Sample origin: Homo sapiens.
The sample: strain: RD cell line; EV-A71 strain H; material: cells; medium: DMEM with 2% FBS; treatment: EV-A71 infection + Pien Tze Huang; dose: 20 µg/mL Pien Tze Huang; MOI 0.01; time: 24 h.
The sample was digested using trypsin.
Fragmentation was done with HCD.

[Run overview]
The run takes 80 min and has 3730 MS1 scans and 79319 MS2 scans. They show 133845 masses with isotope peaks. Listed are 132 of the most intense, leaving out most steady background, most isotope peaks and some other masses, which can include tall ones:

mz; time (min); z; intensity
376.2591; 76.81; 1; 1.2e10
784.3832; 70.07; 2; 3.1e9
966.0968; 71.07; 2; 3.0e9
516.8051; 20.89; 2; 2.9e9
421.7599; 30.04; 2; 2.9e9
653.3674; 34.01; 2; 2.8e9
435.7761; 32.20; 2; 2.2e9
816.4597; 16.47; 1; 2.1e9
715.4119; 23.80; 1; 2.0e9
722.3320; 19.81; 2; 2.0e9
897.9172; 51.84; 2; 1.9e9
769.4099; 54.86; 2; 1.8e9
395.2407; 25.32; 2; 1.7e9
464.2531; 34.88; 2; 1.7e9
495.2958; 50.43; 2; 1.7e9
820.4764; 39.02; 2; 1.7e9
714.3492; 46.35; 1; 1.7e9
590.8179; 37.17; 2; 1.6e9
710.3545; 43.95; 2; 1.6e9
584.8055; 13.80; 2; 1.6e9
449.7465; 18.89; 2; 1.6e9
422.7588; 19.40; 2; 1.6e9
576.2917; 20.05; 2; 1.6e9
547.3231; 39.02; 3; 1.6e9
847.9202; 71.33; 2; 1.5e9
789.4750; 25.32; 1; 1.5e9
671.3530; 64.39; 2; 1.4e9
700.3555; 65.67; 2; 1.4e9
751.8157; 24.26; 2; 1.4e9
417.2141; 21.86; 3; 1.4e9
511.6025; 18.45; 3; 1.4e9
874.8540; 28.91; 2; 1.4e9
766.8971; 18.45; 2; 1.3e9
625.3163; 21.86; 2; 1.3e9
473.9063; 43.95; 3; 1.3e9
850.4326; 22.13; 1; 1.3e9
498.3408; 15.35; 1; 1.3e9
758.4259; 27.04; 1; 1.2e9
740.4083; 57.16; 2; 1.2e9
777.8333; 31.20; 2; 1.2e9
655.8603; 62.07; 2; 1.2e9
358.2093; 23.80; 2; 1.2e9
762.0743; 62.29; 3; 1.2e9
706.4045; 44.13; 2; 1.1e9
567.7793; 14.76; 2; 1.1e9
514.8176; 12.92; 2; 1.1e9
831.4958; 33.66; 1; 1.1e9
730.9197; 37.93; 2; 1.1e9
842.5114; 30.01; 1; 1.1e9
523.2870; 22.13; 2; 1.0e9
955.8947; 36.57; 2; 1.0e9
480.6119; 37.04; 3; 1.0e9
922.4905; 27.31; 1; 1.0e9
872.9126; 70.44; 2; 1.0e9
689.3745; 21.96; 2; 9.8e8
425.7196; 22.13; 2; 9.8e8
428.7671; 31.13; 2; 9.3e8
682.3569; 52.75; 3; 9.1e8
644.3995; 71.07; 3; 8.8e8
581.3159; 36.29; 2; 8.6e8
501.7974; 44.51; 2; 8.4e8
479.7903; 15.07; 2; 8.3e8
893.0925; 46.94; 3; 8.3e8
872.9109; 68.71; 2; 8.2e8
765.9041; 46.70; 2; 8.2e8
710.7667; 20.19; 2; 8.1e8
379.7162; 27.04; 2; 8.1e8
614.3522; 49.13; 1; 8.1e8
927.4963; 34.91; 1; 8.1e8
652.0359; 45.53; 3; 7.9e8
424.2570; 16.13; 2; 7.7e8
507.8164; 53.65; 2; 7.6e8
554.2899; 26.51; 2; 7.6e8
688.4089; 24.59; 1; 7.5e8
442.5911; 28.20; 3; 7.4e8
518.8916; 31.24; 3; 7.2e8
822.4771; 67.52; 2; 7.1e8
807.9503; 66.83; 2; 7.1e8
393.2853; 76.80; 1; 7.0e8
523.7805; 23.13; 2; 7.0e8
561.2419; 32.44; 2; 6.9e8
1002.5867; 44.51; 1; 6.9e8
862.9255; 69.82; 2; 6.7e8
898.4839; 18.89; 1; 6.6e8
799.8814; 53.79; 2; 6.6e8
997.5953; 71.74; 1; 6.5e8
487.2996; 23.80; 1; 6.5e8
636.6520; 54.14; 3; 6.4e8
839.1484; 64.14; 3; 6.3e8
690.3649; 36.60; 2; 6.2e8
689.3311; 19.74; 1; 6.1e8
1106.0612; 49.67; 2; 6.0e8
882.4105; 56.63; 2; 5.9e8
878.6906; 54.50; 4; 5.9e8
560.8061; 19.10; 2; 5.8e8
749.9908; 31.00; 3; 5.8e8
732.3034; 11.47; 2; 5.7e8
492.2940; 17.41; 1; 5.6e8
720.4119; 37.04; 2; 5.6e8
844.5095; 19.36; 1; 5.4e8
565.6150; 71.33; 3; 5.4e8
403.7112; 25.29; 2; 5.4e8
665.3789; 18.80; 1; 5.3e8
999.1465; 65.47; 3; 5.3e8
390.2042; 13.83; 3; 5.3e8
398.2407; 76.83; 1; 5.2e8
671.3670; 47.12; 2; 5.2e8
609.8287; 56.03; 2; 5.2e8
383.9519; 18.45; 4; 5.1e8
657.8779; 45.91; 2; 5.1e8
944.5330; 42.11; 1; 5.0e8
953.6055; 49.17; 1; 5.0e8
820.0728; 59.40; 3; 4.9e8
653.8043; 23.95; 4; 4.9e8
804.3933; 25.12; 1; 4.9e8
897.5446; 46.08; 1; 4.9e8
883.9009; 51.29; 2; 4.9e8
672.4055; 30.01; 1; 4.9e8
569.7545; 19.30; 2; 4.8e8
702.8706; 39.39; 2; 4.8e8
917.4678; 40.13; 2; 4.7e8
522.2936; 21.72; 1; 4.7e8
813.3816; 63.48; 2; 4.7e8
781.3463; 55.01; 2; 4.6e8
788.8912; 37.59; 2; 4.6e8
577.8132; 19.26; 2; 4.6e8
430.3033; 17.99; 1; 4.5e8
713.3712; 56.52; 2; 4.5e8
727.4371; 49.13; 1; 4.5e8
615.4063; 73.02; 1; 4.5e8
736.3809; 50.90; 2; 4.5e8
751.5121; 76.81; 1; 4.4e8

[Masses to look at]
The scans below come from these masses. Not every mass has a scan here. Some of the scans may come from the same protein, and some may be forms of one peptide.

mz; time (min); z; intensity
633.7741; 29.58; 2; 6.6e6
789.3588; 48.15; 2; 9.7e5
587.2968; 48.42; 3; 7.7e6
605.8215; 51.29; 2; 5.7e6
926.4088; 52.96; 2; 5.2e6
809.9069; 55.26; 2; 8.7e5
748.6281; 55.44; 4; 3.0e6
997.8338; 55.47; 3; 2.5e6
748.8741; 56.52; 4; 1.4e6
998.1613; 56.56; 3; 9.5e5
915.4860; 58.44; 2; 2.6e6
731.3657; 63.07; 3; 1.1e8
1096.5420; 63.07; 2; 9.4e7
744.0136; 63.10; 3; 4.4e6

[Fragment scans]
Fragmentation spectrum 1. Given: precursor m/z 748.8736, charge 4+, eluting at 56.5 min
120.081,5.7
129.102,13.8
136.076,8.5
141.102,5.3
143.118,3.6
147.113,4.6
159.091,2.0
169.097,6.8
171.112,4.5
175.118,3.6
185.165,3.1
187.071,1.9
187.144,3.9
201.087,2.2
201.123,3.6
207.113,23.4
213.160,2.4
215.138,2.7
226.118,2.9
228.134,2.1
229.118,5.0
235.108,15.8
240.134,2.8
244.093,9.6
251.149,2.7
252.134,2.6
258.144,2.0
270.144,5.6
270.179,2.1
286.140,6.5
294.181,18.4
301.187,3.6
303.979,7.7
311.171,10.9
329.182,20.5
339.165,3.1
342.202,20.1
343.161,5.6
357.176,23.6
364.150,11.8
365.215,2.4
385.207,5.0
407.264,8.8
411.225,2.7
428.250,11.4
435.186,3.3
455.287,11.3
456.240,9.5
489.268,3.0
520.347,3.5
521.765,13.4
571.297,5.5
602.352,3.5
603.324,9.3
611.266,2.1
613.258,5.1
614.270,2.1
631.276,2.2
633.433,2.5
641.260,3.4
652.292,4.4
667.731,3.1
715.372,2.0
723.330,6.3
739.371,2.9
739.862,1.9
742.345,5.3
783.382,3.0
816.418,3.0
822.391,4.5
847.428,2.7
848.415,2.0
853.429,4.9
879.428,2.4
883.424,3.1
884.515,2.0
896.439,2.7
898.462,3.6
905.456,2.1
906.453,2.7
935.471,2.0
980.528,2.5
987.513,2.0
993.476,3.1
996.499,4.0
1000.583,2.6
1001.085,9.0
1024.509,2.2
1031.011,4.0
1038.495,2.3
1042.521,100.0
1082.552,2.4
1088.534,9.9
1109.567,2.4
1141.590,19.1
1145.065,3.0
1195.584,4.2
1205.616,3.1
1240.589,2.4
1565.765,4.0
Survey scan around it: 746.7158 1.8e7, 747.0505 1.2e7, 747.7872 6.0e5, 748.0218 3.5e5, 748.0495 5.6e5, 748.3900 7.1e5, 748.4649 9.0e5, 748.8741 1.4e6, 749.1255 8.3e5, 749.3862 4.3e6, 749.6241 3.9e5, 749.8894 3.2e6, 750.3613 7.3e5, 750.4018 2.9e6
Peptide matches:
* SFEAPATIN[Deamidated]SASLHPEKEFLVAGGEDFK 0.98
Protein: Serine-threonine kinase receptor-associated protein (STRAP, Q9Y3F4)
Fragment matches:
m/z 120.081: imm F
m/z 129.102: y(1)-18
m/z 147.113: y(1)
m/z 207.113: a(2)
m/z 228.134: VAG internal
m/z 235.108: b(2)
m/z 240.134: APA internal
m/z 244.093: GGE internal
m/z 252.134: PAT-18 internal
m/z 270.144: PAT internal
m/z 294.181: y(2)
m/z 364.150: b(3)
m/z 435.186: b(4)
m/z 489.268: EFLV internal
m/z 652.292: y(6)
m/z 723.330: y(7)
m/z 783.382: y(14)^2+
m/z 822.391: y(8)
m/z 853.429: y(24)^3+
m/z 935.471: y(9)
m/z 987.513: y(18)^2+
m/z 1031.011: y(19)^2+
m/z 1082.552: y(10)
m/z 1088.534: y(20)^2+
m/z 1145.065: y(21)^2+
m/z 1195.584: y(22)^2+
m/z 1565.765: y(14)

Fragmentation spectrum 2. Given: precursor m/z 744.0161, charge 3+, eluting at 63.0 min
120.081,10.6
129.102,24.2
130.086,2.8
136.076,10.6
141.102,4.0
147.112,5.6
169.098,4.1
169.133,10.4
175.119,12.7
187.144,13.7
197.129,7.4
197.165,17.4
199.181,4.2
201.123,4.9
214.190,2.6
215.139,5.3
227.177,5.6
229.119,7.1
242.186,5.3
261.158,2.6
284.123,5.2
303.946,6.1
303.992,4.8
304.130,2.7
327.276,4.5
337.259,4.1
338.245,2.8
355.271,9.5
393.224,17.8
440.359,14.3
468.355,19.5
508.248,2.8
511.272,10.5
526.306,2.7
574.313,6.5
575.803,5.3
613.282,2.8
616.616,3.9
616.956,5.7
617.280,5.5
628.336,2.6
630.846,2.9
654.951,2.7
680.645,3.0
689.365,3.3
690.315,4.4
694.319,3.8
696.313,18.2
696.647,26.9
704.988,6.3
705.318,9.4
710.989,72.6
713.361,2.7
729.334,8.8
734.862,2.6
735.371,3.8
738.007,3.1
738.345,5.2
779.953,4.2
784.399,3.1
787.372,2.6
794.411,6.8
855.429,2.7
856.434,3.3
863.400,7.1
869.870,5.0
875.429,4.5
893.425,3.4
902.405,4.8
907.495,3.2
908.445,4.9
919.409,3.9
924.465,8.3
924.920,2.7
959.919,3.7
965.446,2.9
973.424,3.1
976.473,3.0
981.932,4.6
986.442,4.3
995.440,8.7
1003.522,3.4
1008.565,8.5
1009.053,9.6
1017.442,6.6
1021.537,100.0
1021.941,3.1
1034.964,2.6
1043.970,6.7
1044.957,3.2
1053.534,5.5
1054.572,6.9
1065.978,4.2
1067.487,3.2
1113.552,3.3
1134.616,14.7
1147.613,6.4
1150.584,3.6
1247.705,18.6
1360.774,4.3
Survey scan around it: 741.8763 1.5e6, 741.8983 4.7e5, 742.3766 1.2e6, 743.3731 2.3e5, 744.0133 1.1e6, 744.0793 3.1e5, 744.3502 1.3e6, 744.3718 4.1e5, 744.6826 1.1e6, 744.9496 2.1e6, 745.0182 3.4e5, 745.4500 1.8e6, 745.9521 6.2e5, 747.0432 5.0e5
Peptide matches:
* VPADTEVVC[Carbamidomethyl]APPTAYIDFAR, carrying a potassium ion in place of a proton (+37.956 Da) at an undetermined site 0.40
* other 0.60
Protein: Triosephosphate isomerase (TPI1, P60174), if the peptide is right
Fragment matches:
m/z 120.081: imm F
m/z 136.076: imm Y
m/z 169.133: a(2)
m/z 175.119: y(1)
m/z 197.129: b(2)
m/z 393.224: y(3)
m/z 508.248: y(4)
m/z 575.803: y(10)^2+
m/z 710.989: y(19)^3+
m/z 738.007: p-18^3+
m/z 738.345: p-17^3+
m/z 784.399: y(6)
m/z 855.429: y(7)
m/z 973.424: y(17)-17^2+
m/z 981.932: y(17)^2+
m/z 1017.442: y(18)^2+
m/z 1053.534: y(9)
m/z 1065.978: y(19)^2+
m/z 1150.584: y(10)

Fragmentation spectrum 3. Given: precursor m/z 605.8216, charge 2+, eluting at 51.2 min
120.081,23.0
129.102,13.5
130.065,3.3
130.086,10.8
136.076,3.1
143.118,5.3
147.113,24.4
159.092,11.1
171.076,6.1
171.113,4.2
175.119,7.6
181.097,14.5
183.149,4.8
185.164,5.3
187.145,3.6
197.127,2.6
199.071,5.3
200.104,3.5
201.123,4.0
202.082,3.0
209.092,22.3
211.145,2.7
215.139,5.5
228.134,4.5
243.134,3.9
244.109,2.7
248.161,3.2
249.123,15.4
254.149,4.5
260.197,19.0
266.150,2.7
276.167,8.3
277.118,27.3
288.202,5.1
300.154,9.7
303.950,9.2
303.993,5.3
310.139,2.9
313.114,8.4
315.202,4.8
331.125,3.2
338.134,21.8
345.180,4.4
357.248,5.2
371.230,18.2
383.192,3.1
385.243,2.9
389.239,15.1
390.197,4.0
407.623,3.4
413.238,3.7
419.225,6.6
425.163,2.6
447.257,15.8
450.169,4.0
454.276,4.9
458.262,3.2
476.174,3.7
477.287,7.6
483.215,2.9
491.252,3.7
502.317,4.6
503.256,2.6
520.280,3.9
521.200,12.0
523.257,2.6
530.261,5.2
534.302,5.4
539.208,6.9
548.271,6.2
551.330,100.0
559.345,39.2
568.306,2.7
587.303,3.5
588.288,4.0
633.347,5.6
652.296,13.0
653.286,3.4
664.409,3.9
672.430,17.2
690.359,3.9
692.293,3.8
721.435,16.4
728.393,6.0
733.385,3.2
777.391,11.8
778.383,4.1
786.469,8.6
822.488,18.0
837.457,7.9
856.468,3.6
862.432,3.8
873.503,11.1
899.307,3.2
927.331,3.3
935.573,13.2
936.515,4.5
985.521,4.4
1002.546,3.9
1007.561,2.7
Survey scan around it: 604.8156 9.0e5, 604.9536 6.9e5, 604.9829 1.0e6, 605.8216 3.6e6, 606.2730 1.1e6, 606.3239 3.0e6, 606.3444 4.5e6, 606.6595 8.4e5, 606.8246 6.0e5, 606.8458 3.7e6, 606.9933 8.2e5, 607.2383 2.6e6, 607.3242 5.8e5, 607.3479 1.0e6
Peptide matches:
* [Gln->pyro-Glu]-QPESNLGIEIK 0.99
Protein: Growth/differentiation factor 8 (MSTN, O14793)
Fragment matches:
m/z 129.102: y(1)-18
m/z 130.086: y(1)-17
m/z 147.113: y(1)
m/z 181.097: a(2)
m/z 209.092: b(2)
m/z 260.197: y(2)
m/z 300.154: GIE internal
m/z 310.139: a(3)
m/z 313.114: ESN-18 internal
m/z 331.125: ESN internal
m/z 338.134: b(3)
m/z 371.230: y(3)-18
m/z 389.239: y(3)
m/z 413.238: LGIE internal
m/z 425.163: b(4)
m/z 521.200: b(5)-18
m/z 539.208: b(5)
m/z 559.345: y(5)
m/z 652.296: b(6)
m/z 672.430: y(6)
m/z 692.293: b(7)-17
m/z 786.469: y(7)
m/z 873.503: y(8)
m/z 985.521: y(9)-17
m/z 1002.546: y(9)

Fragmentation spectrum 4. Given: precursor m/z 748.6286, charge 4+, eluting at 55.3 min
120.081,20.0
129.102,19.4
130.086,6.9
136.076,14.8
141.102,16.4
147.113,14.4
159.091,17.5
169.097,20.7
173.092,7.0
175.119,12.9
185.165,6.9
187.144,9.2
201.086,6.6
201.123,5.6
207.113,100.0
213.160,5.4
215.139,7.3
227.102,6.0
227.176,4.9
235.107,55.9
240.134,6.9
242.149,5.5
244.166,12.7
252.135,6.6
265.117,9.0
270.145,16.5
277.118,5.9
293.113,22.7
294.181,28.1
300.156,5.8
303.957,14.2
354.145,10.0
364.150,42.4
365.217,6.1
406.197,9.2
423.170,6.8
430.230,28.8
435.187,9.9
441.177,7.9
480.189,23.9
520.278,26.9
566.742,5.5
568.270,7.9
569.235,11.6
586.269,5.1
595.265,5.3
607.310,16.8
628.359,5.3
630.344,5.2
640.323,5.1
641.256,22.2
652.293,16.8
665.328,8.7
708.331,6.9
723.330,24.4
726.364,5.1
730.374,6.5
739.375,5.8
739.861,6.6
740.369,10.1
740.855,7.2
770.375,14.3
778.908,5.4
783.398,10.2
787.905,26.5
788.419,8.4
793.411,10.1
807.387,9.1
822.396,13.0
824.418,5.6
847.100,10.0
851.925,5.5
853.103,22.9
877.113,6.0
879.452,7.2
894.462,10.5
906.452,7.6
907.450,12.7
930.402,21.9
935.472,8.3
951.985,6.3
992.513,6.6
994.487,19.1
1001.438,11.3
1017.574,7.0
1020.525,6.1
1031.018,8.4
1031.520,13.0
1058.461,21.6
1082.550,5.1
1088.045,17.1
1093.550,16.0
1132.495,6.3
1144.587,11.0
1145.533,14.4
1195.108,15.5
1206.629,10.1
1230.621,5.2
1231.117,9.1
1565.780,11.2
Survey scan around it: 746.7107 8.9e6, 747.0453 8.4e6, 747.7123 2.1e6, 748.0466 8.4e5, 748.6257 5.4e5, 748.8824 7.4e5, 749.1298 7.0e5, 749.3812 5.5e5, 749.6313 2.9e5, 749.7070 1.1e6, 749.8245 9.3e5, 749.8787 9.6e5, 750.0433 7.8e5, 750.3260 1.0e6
Compared with scan 1, the neutral mass is about 0.98 Da lighter. Shared peaks include that scan's y(2), y(6), y(7), y(8), y(10), y(14), y(14)^2+ and y(19)^2+. Moved by the same mass, divided by the ion's charge: that scan's y(20)^2+ to 1088.045, y(21)^2+ to 1144.587, y(22)^2+ to 1195.108, y(24)^3+ to 853.103.
Peptide matches:
* SFEAPATINSASLHPEKEFLVAGGEDFK 0.99
Protein: Serine-threonine kinase receptor-associated protein (STRAP, Q9Y3F4)
Fragment matches:
m/z 120.081: imm F
m/z 129.102: y(1)-18
m/z 130.086: y(1)-17
m/z 147.113: y(1)
m/z 207.113: a(2)
m/z 235.107: b(2)
m/z 240.134: APA internal
m/z 252.135: PAT-18 internal
m/z 270.145: PAT internal
m/z 294.181: y(2)
m/z 364.150: b(3)
m/z 435.187: b(4)
m/z 595.265: y(5)
m/z 652.293: y(6)
m/z 723.330: y(7)
m/z 783.398: y(14)^2+
m/z 822.396: y(8)
m/z 851.925: y(15)^2+
m/z 853.103: y(24)^3+
m/z 951.985: y(17)^2+
m/z 1031.018: y(19)^2+
m/z 1031.520: y(19)^2+ M+1
m/z 1082.550: y(10)
m/z 1088.045: y(20)^2+
m/z 1144.587: y(21)^2+
m/z 1195.108: y(22)^2+
m/z 1230.621: y(23)^2+
m/z 1231.117: y(23)^2+ M+1
m/z 1565.780: y(14)

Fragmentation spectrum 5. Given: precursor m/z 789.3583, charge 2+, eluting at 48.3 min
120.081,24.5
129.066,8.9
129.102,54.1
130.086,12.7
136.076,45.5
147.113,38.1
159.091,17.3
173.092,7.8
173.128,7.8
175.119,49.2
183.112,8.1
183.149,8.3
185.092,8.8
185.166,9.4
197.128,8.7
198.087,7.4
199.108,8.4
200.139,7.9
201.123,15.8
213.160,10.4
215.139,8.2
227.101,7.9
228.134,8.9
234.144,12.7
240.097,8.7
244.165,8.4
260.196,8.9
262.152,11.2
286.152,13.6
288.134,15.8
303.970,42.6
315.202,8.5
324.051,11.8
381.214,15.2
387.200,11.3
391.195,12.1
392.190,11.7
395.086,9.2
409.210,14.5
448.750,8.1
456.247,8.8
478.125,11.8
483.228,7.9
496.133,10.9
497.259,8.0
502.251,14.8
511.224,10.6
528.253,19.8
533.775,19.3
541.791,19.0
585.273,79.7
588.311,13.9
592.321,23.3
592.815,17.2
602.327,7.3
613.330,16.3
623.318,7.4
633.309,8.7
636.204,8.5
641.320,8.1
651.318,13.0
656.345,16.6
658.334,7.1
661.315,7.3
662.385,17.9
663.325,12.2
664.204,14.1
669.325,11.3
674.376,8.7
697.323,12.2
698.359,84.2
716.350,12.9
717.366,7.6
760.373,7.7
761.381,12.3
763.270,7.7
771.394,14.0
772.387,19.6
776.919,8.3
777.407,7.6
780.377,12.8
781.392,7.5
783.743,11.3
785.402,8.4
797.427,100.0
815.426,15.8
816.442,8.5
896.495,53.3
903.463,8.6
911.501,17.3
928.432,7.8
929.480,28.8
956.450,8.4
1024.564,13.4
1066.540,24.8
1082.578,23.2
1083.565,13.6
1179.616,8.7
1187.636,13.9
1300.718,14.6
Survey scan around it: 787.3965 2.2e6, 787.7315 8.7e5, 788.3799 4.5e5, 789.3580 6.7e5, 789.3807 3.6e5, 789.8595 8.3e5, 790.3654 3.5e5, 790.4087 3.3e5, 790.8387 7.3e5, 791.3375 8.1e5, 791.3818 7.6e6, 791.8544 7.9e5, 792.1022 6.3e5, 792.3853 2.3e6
Peptide matches:
* DC[Trioxidation]GATWVVLGHSER 0.90
Protein: Triosephosphate isomerase (TPI1, P60174)
Fragment matches:
m/z 159.091: imm W
m/z 175.119: y(1)
m/z 286.152: y(2)-18
m/z 324.051: b(3)
m/z 387.200: TWV internal
m/z 391.195: y(3)
m/z 395.086: b(4)
m/z 448.750: y(8)^2+
m/z 478.125: b(5)-18
m/z 496.133: b(5)
m/z 511.224: y(4)-17
m/z 528.253: y(4)
m/z 541.791: y(9)^2+
m/z 585.273: y(5)
m/z 592.321: y(10)^2+
m/z 656.345: y(12)^2+
m/z 664.204: b(6)-18
m/z 698.359: y(6)
m/z 763.270: b(7)-18
m/z 797.427: y(7)
m/z 896.495: y(8)
m/z 1082.578: y(9)

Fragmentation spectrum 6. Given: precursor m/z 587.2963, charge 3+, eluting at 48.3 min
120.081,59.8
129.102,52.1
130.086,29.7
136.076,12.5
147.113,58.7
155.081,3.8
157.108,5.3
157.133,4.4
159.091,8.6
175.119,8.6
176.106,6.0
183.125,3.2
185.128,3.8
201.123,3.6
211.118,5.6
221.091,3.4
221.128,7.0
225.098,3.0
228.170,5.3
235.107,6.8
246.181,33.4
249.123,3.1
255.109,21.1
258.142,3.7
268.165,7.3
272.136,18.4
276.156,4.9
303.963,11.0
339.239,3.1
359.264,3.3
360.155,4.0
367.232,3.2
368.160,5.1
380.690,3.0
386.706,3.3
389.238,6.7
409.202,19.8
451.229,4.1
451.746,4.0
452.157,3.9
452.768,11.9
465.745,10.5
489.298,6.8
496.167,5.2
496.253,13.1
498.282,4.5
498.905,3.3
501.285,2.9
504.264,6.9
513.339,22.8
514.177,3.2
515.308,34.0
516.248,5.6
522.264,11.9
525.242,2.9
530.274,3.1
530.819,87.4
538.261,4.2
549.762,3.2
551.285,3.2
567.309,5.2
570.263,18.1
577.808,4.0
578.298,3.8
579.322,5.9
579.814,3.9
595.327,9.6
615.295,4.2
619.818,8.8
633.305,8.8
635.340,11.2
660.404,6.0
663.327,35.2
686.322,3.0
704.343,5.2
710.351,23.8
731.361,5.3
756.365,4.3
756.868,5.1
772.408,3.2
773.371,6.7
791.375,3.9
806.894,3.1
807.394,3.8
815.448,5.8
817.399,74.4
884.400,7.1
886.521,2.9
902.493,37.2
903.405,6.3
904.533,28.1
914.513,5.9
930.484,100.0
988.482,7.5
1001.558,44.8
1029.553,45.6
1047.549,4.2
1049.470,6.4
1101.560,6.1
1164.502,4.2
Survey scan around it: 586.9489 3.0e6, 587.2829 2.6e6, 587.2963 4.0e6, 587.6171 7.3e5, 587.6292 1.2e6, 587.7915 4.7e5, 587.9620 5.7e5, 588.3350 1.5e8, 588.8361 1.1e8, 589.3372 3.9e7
Peptide matches:
* FTWSHLSEHLAFER 0.90
Protein: Activator of basal transcription 1 (ABT1, Q9ULW3)
Fragment matches:
m/z 120.081: imm F
m/z 157.108: y(1)-18
m/z 159.091: imm W
m/z 175.119: y(1)
m/z 221.128: a(2)
m/z 249.123: b(2)
m/z 386.706: y(6)^2+
m/z 451.229: y(3)
m/z 504.264: y(4)-18
m/z 522.264: y(4)
m/z 538.261: y(13)^3+
m/z 551.285: y(9)^2+
m/z 619.818: y(10)^2+
m/z 635.340: y(5)
m/z 663.327: y(11)^2+
m/z 756.365: y(12)^2+
m/z 756.868: y(12)^2+ M+1
m/z 772.408: y(6)
m/z 806.894: y(13)^2+
m/z 807.394: y(13)^2+ M+1
m/z 988.482: y(8)
m/z 1101.560: y(9)

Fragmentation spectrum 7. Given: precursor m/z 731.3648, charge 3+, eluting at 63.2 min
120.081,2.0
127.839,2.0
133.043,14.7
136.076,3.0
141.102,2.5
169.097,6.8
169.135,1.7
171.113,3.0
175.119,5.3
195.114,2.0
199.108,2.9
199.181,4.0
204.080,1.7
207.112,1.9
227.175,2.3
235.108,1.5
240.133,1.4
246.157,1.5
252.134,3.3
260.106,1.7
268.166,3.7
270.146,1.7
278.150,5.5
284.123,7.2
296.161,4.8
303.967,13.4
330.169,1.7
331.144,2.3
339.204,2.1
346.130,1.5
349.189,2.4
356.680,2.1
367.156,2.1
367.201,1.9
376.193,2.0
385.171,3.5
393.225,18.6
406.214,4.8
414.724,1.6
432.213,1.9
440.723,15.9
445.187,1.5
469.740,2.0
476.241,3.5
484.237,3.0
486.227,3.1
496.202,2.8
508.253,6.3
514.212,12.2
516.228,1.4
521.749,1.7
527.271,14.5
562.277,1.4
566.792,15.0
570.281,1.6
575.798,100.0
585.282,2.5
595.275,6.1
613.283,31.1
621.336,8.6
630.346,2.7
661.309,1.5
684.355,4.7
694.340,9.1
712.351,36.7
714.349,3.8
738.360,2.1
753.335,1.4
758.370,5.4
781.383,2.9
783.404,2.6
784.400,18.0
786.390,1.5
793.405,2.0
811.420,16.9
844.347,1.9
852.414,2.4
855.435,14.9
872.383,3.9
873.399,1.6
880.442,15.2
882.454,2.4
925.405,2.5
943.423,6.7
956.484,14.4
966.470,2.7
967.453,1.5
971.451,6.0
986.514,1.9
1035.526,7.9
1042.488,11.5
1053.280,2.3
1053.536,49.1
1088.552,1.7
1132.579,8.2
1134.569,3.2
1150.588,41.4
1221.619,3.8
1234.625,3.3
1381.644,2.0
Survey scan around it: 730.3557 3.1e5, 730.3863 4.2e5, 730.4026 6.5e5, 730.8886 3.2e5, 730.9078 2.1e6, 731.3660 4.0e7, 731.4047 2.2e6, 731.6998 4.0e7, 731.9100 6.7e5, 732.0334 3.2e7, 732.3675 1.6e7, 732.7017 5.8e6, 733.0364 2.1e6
Peptide matches:
* VPADTEVVC[Carbamidomethyl]APPTAYIDFAR 0.95
Protein: Triosephosphate isomerase (TPI1, P60174)
Fragment matches:
m/z 120.081: imm F
m/z 133.043: imm C(cam)
m/z 136.076: imm Y
m/z 141.102: PA-28 internal
m/z 169.097: PA internal
m/z 169.135: a(2)
m/z 171.113: PT-28 internal
m/z 175.119: y(1)
m/z 195.114: PP internal
m/z 199.108: PT internal
m/z 207.112: AY-28 internal
m/z 235.108: AY internal
m/z 246.157: y(2)
m/z 252.134: PTA-18 internal
m/z 260.106: VC[Carbamidomethyl] internal
m/z 268.166: b(3)
m/z 270.146: PTA internal
m/z 278.150: PPT-18 internal
m/z 284.123: PAD internal
m/z 296.161: PPT internal
m/z 331.144: VC[Carbamidomethyl]A internal
m/z 367.201: APPT internal
m/z 385.171: PADT internal
m/z 393.225: y(3)
m/z 469.740: y(8)-18^2+
m/z 484.237: b(5)
m/z 508.253: y(4)
m/z 514.212: PADTE internal
m/z 527.271: y(9)^2+
m/z 566.792: y(10)-18^2+
m/z 575.798: y(10)^2+
m/z 595.275: b(6)-18
m/z 613.283: b(6)
m/z 621.336: y(5)
m/z 684.355: a(7)
m/z 694.340: b(7)-18
m/z 712.351: b(7)
m/z 784.400: y(6)
m/z 793.405: b(8)-18
m/z 811.420: b(8)
m/z 855.435: y(7)
m/z 956.484: y(8)
m/z 971.451: b(9)
m/z 1035.526: y(9)-18
m/z 1042.488: b(10)
m/z 1053.536: y(9)
m/z 1132.579: y(10)-18
m/z 1150.588: y(10)
m/z 1221.619: y(11)
m/z 1381.644: y(12)

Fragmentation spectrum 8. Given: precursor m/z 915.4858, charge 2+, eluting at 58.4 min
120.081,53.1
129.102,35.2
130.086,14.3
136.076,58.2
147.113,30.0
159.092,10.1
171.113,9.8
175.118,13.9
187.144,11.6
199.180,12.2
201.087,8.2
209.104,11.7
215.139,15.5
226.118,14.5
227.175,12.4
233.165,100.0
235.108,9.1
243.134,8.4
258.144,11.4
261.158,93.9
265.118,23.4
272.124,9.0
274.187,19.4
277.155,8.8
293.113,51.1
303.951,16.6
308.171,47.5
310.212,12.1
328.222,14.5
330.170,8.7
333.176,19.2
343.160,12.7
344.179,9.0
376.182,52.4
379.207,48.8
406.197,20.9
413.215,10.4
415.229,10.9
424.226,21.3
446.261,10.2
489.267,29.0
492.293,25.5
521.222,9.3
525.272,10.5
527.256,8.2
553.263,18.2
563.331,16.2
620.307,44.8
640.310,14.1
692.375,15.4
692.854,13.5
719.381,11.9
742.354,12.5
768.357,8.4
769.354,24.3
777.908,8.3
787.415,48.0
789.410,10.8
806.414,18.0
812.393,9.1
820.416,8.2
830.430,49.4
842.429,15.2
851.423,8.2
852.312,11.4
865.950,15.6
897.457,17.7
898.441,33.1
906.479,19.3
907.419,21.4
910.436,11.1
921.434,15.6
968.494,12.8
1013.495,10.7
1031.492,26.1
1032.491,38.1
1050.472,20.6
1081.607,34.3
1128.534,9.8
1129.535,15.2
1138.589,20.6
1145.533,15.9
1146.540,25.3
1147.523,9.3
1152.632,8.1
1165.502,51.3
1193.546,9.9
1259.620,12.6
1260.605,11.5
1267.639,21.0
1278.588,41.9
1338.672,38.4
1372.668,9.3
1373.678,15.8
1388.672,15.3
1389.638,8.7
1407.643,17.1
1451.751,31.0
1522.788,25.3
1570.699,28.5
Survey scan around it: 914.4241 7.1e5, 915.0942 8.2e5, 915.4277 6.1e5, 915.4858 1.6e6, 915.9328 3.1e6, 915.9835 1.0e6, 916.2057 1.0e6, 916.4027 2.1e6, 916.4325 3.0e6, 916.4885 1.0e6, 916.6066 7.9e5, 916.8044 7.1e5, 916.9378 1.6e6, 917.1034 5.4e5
Peptide matches: unknown

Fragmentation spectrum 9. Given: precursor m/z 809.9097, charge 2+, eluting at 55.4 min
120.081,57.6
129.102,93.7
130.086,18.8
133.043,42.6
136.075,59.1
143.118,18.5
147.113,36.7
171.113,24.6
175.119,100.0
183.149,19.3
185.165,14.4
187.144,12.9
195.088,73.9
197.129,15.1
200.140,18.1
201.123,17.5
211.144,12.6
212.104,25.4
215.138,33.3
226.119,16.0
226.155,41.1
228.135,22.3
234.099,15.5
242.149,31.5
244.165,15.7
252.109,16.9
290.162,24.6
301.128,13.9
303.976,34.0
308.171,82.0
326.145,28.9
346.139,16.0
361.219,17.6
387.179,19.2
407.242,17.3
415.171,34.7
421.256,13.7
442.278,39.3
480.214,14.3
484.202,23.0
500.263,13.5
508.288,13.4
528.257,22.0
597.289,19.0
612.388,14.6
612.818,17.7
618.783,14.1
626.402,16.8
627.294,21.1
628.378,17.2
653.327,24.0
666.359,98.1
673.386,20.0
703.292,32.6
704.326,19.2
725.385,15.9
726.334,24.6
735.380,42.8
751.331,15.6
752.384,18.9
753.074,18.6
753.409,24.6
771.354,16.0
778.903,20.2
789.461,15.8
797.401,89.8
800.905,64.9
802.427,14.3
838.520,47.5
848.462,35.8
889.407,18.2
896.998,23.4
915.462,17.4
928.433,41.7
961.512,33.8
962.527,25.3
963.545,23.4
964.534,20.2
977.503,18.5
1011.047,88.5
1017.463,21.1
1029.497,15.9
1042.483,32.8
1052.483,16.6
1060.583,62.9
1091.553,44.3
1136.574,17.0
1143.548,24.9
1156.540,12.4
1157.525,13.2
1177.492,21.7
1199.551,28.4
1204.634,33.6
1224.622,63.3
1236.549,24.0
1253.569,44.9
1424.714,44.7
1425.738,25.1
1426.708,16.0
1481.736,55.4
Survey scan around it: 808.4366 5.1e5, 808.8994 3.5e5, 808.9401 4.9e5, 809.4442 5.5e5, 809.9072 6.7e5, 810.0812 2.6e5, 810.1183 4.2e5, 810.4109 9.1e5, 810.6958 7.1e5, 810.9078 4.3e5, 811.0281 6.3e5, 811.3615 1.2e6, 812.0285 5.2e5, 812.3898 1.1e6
Peptide matches:
* HGGYLNELGAFGLDR 0.90
Protein: Multiple epidermal growth factor-like domains protein 10 (MEGF10, Q96KG7)
Fragment matches:
m/z 120.081: imm F
m/z 136.075: imm Y
m/z 175.119: y(1)
m/z 195.088: b(2)
m/z 234.099: b(3)-18
m/z 242.149: LGA internal
m/z 252.109: b(3)
m/z 387.179: a(4)
m/z 415.171: b(4)
m/z 500.263: a(5)
m/z 528.257: b(5)
m/z 735.380: y(7)
m/z 800.905: p-18^2+
m/z 848.462: y(8)
m/z 977.503: y(9)
m/z 1091.553: y(10)
m/z 1199.551: b(12)-17
m/z 1204.634: y(11)
m/z 1424.714: y(13)
m/z 1481.736: y(14)

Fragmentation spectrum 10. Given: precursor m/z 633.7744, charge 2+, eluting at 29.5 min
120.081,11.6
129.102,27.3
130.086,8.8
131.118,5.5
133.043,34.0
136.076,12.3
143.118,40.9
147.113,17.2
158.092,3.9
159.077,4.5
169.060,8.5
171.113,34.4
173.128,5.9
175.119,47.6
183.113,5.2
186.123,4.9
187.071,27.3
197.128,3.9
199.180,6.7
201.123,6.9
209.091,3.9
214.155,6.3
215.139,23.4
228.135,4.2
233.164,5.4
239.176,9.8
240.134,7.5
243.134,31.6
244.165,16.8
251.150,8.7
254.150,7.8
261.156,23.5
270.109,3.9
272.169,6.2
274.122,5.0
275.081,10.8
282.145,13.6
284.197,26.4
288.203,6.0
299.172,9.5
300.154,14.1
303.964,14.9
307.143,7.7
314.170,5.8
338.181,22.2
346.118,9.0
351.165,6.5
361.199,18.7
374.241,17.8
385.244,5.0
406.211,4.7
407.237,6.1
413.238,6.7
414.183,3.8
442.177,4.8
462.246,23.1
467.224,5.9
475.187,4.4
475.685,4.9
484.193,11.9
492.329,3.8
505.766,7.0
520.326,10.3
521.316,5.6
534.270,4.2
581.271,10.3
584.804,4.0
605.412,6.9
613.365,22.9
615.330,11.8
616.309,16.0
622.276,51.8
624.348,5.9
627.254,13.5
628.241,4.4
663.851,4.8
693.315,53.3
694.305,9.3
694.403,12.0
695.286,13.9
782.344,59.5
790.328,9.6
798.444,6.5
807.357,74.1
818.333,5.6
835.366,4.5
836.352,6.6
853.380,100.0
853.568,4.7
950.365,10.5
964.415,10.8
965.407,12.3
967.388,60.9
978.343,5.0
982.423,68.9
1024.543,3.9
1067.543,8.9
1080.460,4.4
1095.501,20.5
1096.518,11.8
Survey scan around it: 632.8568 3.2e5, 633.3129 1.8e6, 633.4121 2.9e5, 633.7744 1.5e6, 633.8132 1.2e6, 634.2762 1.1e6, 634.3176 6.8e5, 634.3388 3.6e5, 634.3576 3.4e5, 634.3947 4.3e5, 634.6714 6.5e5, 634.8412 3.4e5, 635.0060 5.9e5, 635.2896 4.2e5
Peptide matches:
* EGLC[Carbamidomethyl]NAC[Carbamidomethyl]TWR 0.99
Protein: Growth/differentiation factor 8 (MSTN, O14793)
Fragment matches:
m/z 133.043: imm C(cam)
m/z 158.092: y(1)-17
m/z 159.077: a(2)
m/z 169.060: b(2)-18
m/z 175.119: y(1)
m/z 187.071: b(2)
m/z 282.145: b(3)-18
m/z 300.154: b(3)
m/z 346.118: C[Carbamidomethyl]NA internal
m/z 361.199: y(2)
m/z 442.177: b(4)-18
m/z 462.246: y(3)
m/z 475.187: y(7)-18^2+
m/z 475.685: y(7)-17^2+
m/z 484.193: y(7)^2+
m/z 622.276: y(4)
m/z 627.254: b(6)-18
m/z 628.241: b(6)-17
m/z 693.315: y(5)
m/z 790.328: y(6)-17
m/z 807.357: y(6)
m/z 950.365: y(7)-17
m/z 967.388: y(7)

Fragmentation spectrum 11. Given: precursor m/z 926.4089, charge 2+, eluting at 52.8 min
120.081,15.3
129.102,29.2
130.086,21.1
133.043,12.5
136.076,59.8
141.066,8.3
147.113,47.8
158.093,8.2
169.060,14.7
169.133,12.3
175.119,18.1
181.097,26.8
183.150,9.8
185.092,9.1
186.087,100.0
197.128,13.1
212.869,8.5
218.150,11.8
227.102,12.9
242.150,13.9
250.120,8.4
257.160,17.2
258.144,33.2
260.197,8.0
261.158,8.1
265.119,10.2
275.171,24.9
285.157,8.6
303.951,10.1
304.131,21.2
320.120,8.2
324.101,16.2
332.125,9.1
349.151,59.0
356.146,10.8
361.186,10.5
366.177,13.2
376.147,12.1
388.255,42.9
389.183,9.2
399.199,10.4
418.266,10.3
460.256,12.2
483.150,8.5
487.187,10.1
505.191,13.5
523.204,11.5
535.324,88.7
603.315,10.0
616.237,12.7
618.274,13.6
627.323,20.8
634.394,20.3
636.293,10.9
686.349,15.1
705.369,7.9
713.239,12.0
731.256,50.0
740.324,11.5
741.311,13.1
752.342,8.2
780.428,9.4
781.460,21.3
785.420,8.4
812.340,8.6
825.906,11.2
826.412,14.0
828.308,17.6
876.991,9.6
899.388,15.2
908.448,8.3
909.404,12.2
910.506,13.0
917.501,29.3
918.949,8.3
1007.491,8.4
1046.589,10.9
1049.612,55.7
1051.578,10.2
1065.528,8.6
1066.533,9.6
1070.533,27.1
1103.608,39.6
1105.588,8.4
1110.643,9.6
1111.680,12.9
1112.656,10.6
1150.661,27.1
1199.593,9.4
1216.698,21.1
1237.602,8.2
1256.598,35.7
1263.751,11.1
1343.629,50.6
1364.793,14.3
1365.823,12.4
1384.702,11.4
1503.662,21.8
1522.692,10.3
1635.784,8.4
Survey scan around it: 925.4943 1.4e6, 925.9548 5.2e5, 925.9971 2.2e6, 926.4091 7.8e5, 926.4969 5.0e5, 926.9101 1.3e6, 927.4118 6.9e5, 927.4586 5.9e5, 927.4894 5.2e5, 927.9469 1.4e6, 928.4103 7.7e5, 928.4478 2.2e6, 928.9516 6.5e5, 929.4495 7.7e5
Peptide matches:
* ANYC[Carbamidomethyl]SGEC[Carbamidomethyl]EFVFLQK 0.99
Protein: Growth/differentiation factor 8 (MSTN, O14793)
Fragment matches:
m/z 120.081: imm F
m/z 129.102: y(1)-18
m/z 130.086: y(1)-17
m/z 133.043: imm C(cam)
m/z 136.076: imm Y
m/z 147.113: y(1)
m/z 158.093: a(2)
m/z 169.060: b(2)-17
m/z 186.087: b(2)
m/z 242.150: LQ internal
m/z 257.160: y(2)-18
m/z 258.144: y(2)-17
m/z 261.158: FL internal
m/z 275.171: y(2)
m/z 324.101: YC[Carbamidomethyl] internal
m/z 332.125: b(3)-17
m/z 349.151: b(3)
m/z 388.255: y(3)
m/z 535.324: y(4)
m/z 634.394: y(5)
m/z 781.460: y(6)
m/z 910.506: y(7)
m/z 1070.533: y(8)
m/z 1256.598: y(10)
m/z 1343.629: y(11)
m/z 1503.662: y(12)

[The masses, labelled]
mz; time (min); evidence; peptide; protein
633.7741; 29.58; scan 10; EGLC[Carbamidomethyl]NAC[Carbamidomethyl]TWR; MSTN
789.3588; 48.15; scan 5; DC[Trioxidation]GATWVVLGHSER; TPI1
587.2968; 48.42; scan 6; FTWSHLSEHLAFER; ABT1
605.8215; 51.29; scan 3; [Gln->pyro-Glu]-QPESNLGIEIK; MSTN
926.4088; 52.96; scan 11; ANYC[Carbamidomethyl]SGEC[Carbamidomethyl]EFVFLQK; MSTN
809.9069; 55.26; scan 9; HGGYLNELGAFGLDR; MEGF10
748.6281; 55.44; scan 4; SFEAPATINSASLHPEKEFLVAGGEDFK; STRAP
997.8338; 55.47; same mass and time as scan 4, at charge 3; SFEAPATINSASLHPEKEFLVAGGEDFK; STRAP
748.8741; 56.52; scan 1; SFEAPATIN[Deamidated]SASLHPEKEFLVAGGEDFK; STRAP
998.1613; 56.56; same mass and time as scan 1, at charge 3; SFEAPATIN[Deamidated]SASLHPEKEFLVAGGEDFK; STRAP
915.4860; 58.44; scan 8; unlabelled; -
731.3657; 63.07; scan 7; VPADTEVVC[Carbamidomethyl]APPTAYIDFAR; TPI1
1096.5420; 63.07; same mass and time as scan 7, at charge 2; VPADTEVVC[Carbamidomethyl]APPTAYIDFAR; TPI1
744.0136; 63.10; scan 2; VPADTEVVC[Carbamidomethyl]APPTAYIDFAR and a potassium ion in place of a proton (+37.956 Da), position not fixed by the fragments (only a guess); TPI1, if the peptide is right

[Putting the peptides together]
- Scans 3, 10 and 11: 3 peptides of Growth/differentiation factor 8 (MSTN, O14793). These scans cover residues 36-45, 218-228 and 306-320 of its 375 residues.
- Scans 5 and 7: 2 peptides of Triosephosphate isomerase (TPI1, P60174). These scans cover residues 34-53 and 86-99 of its 249 residues. Scan 2 may belong here too.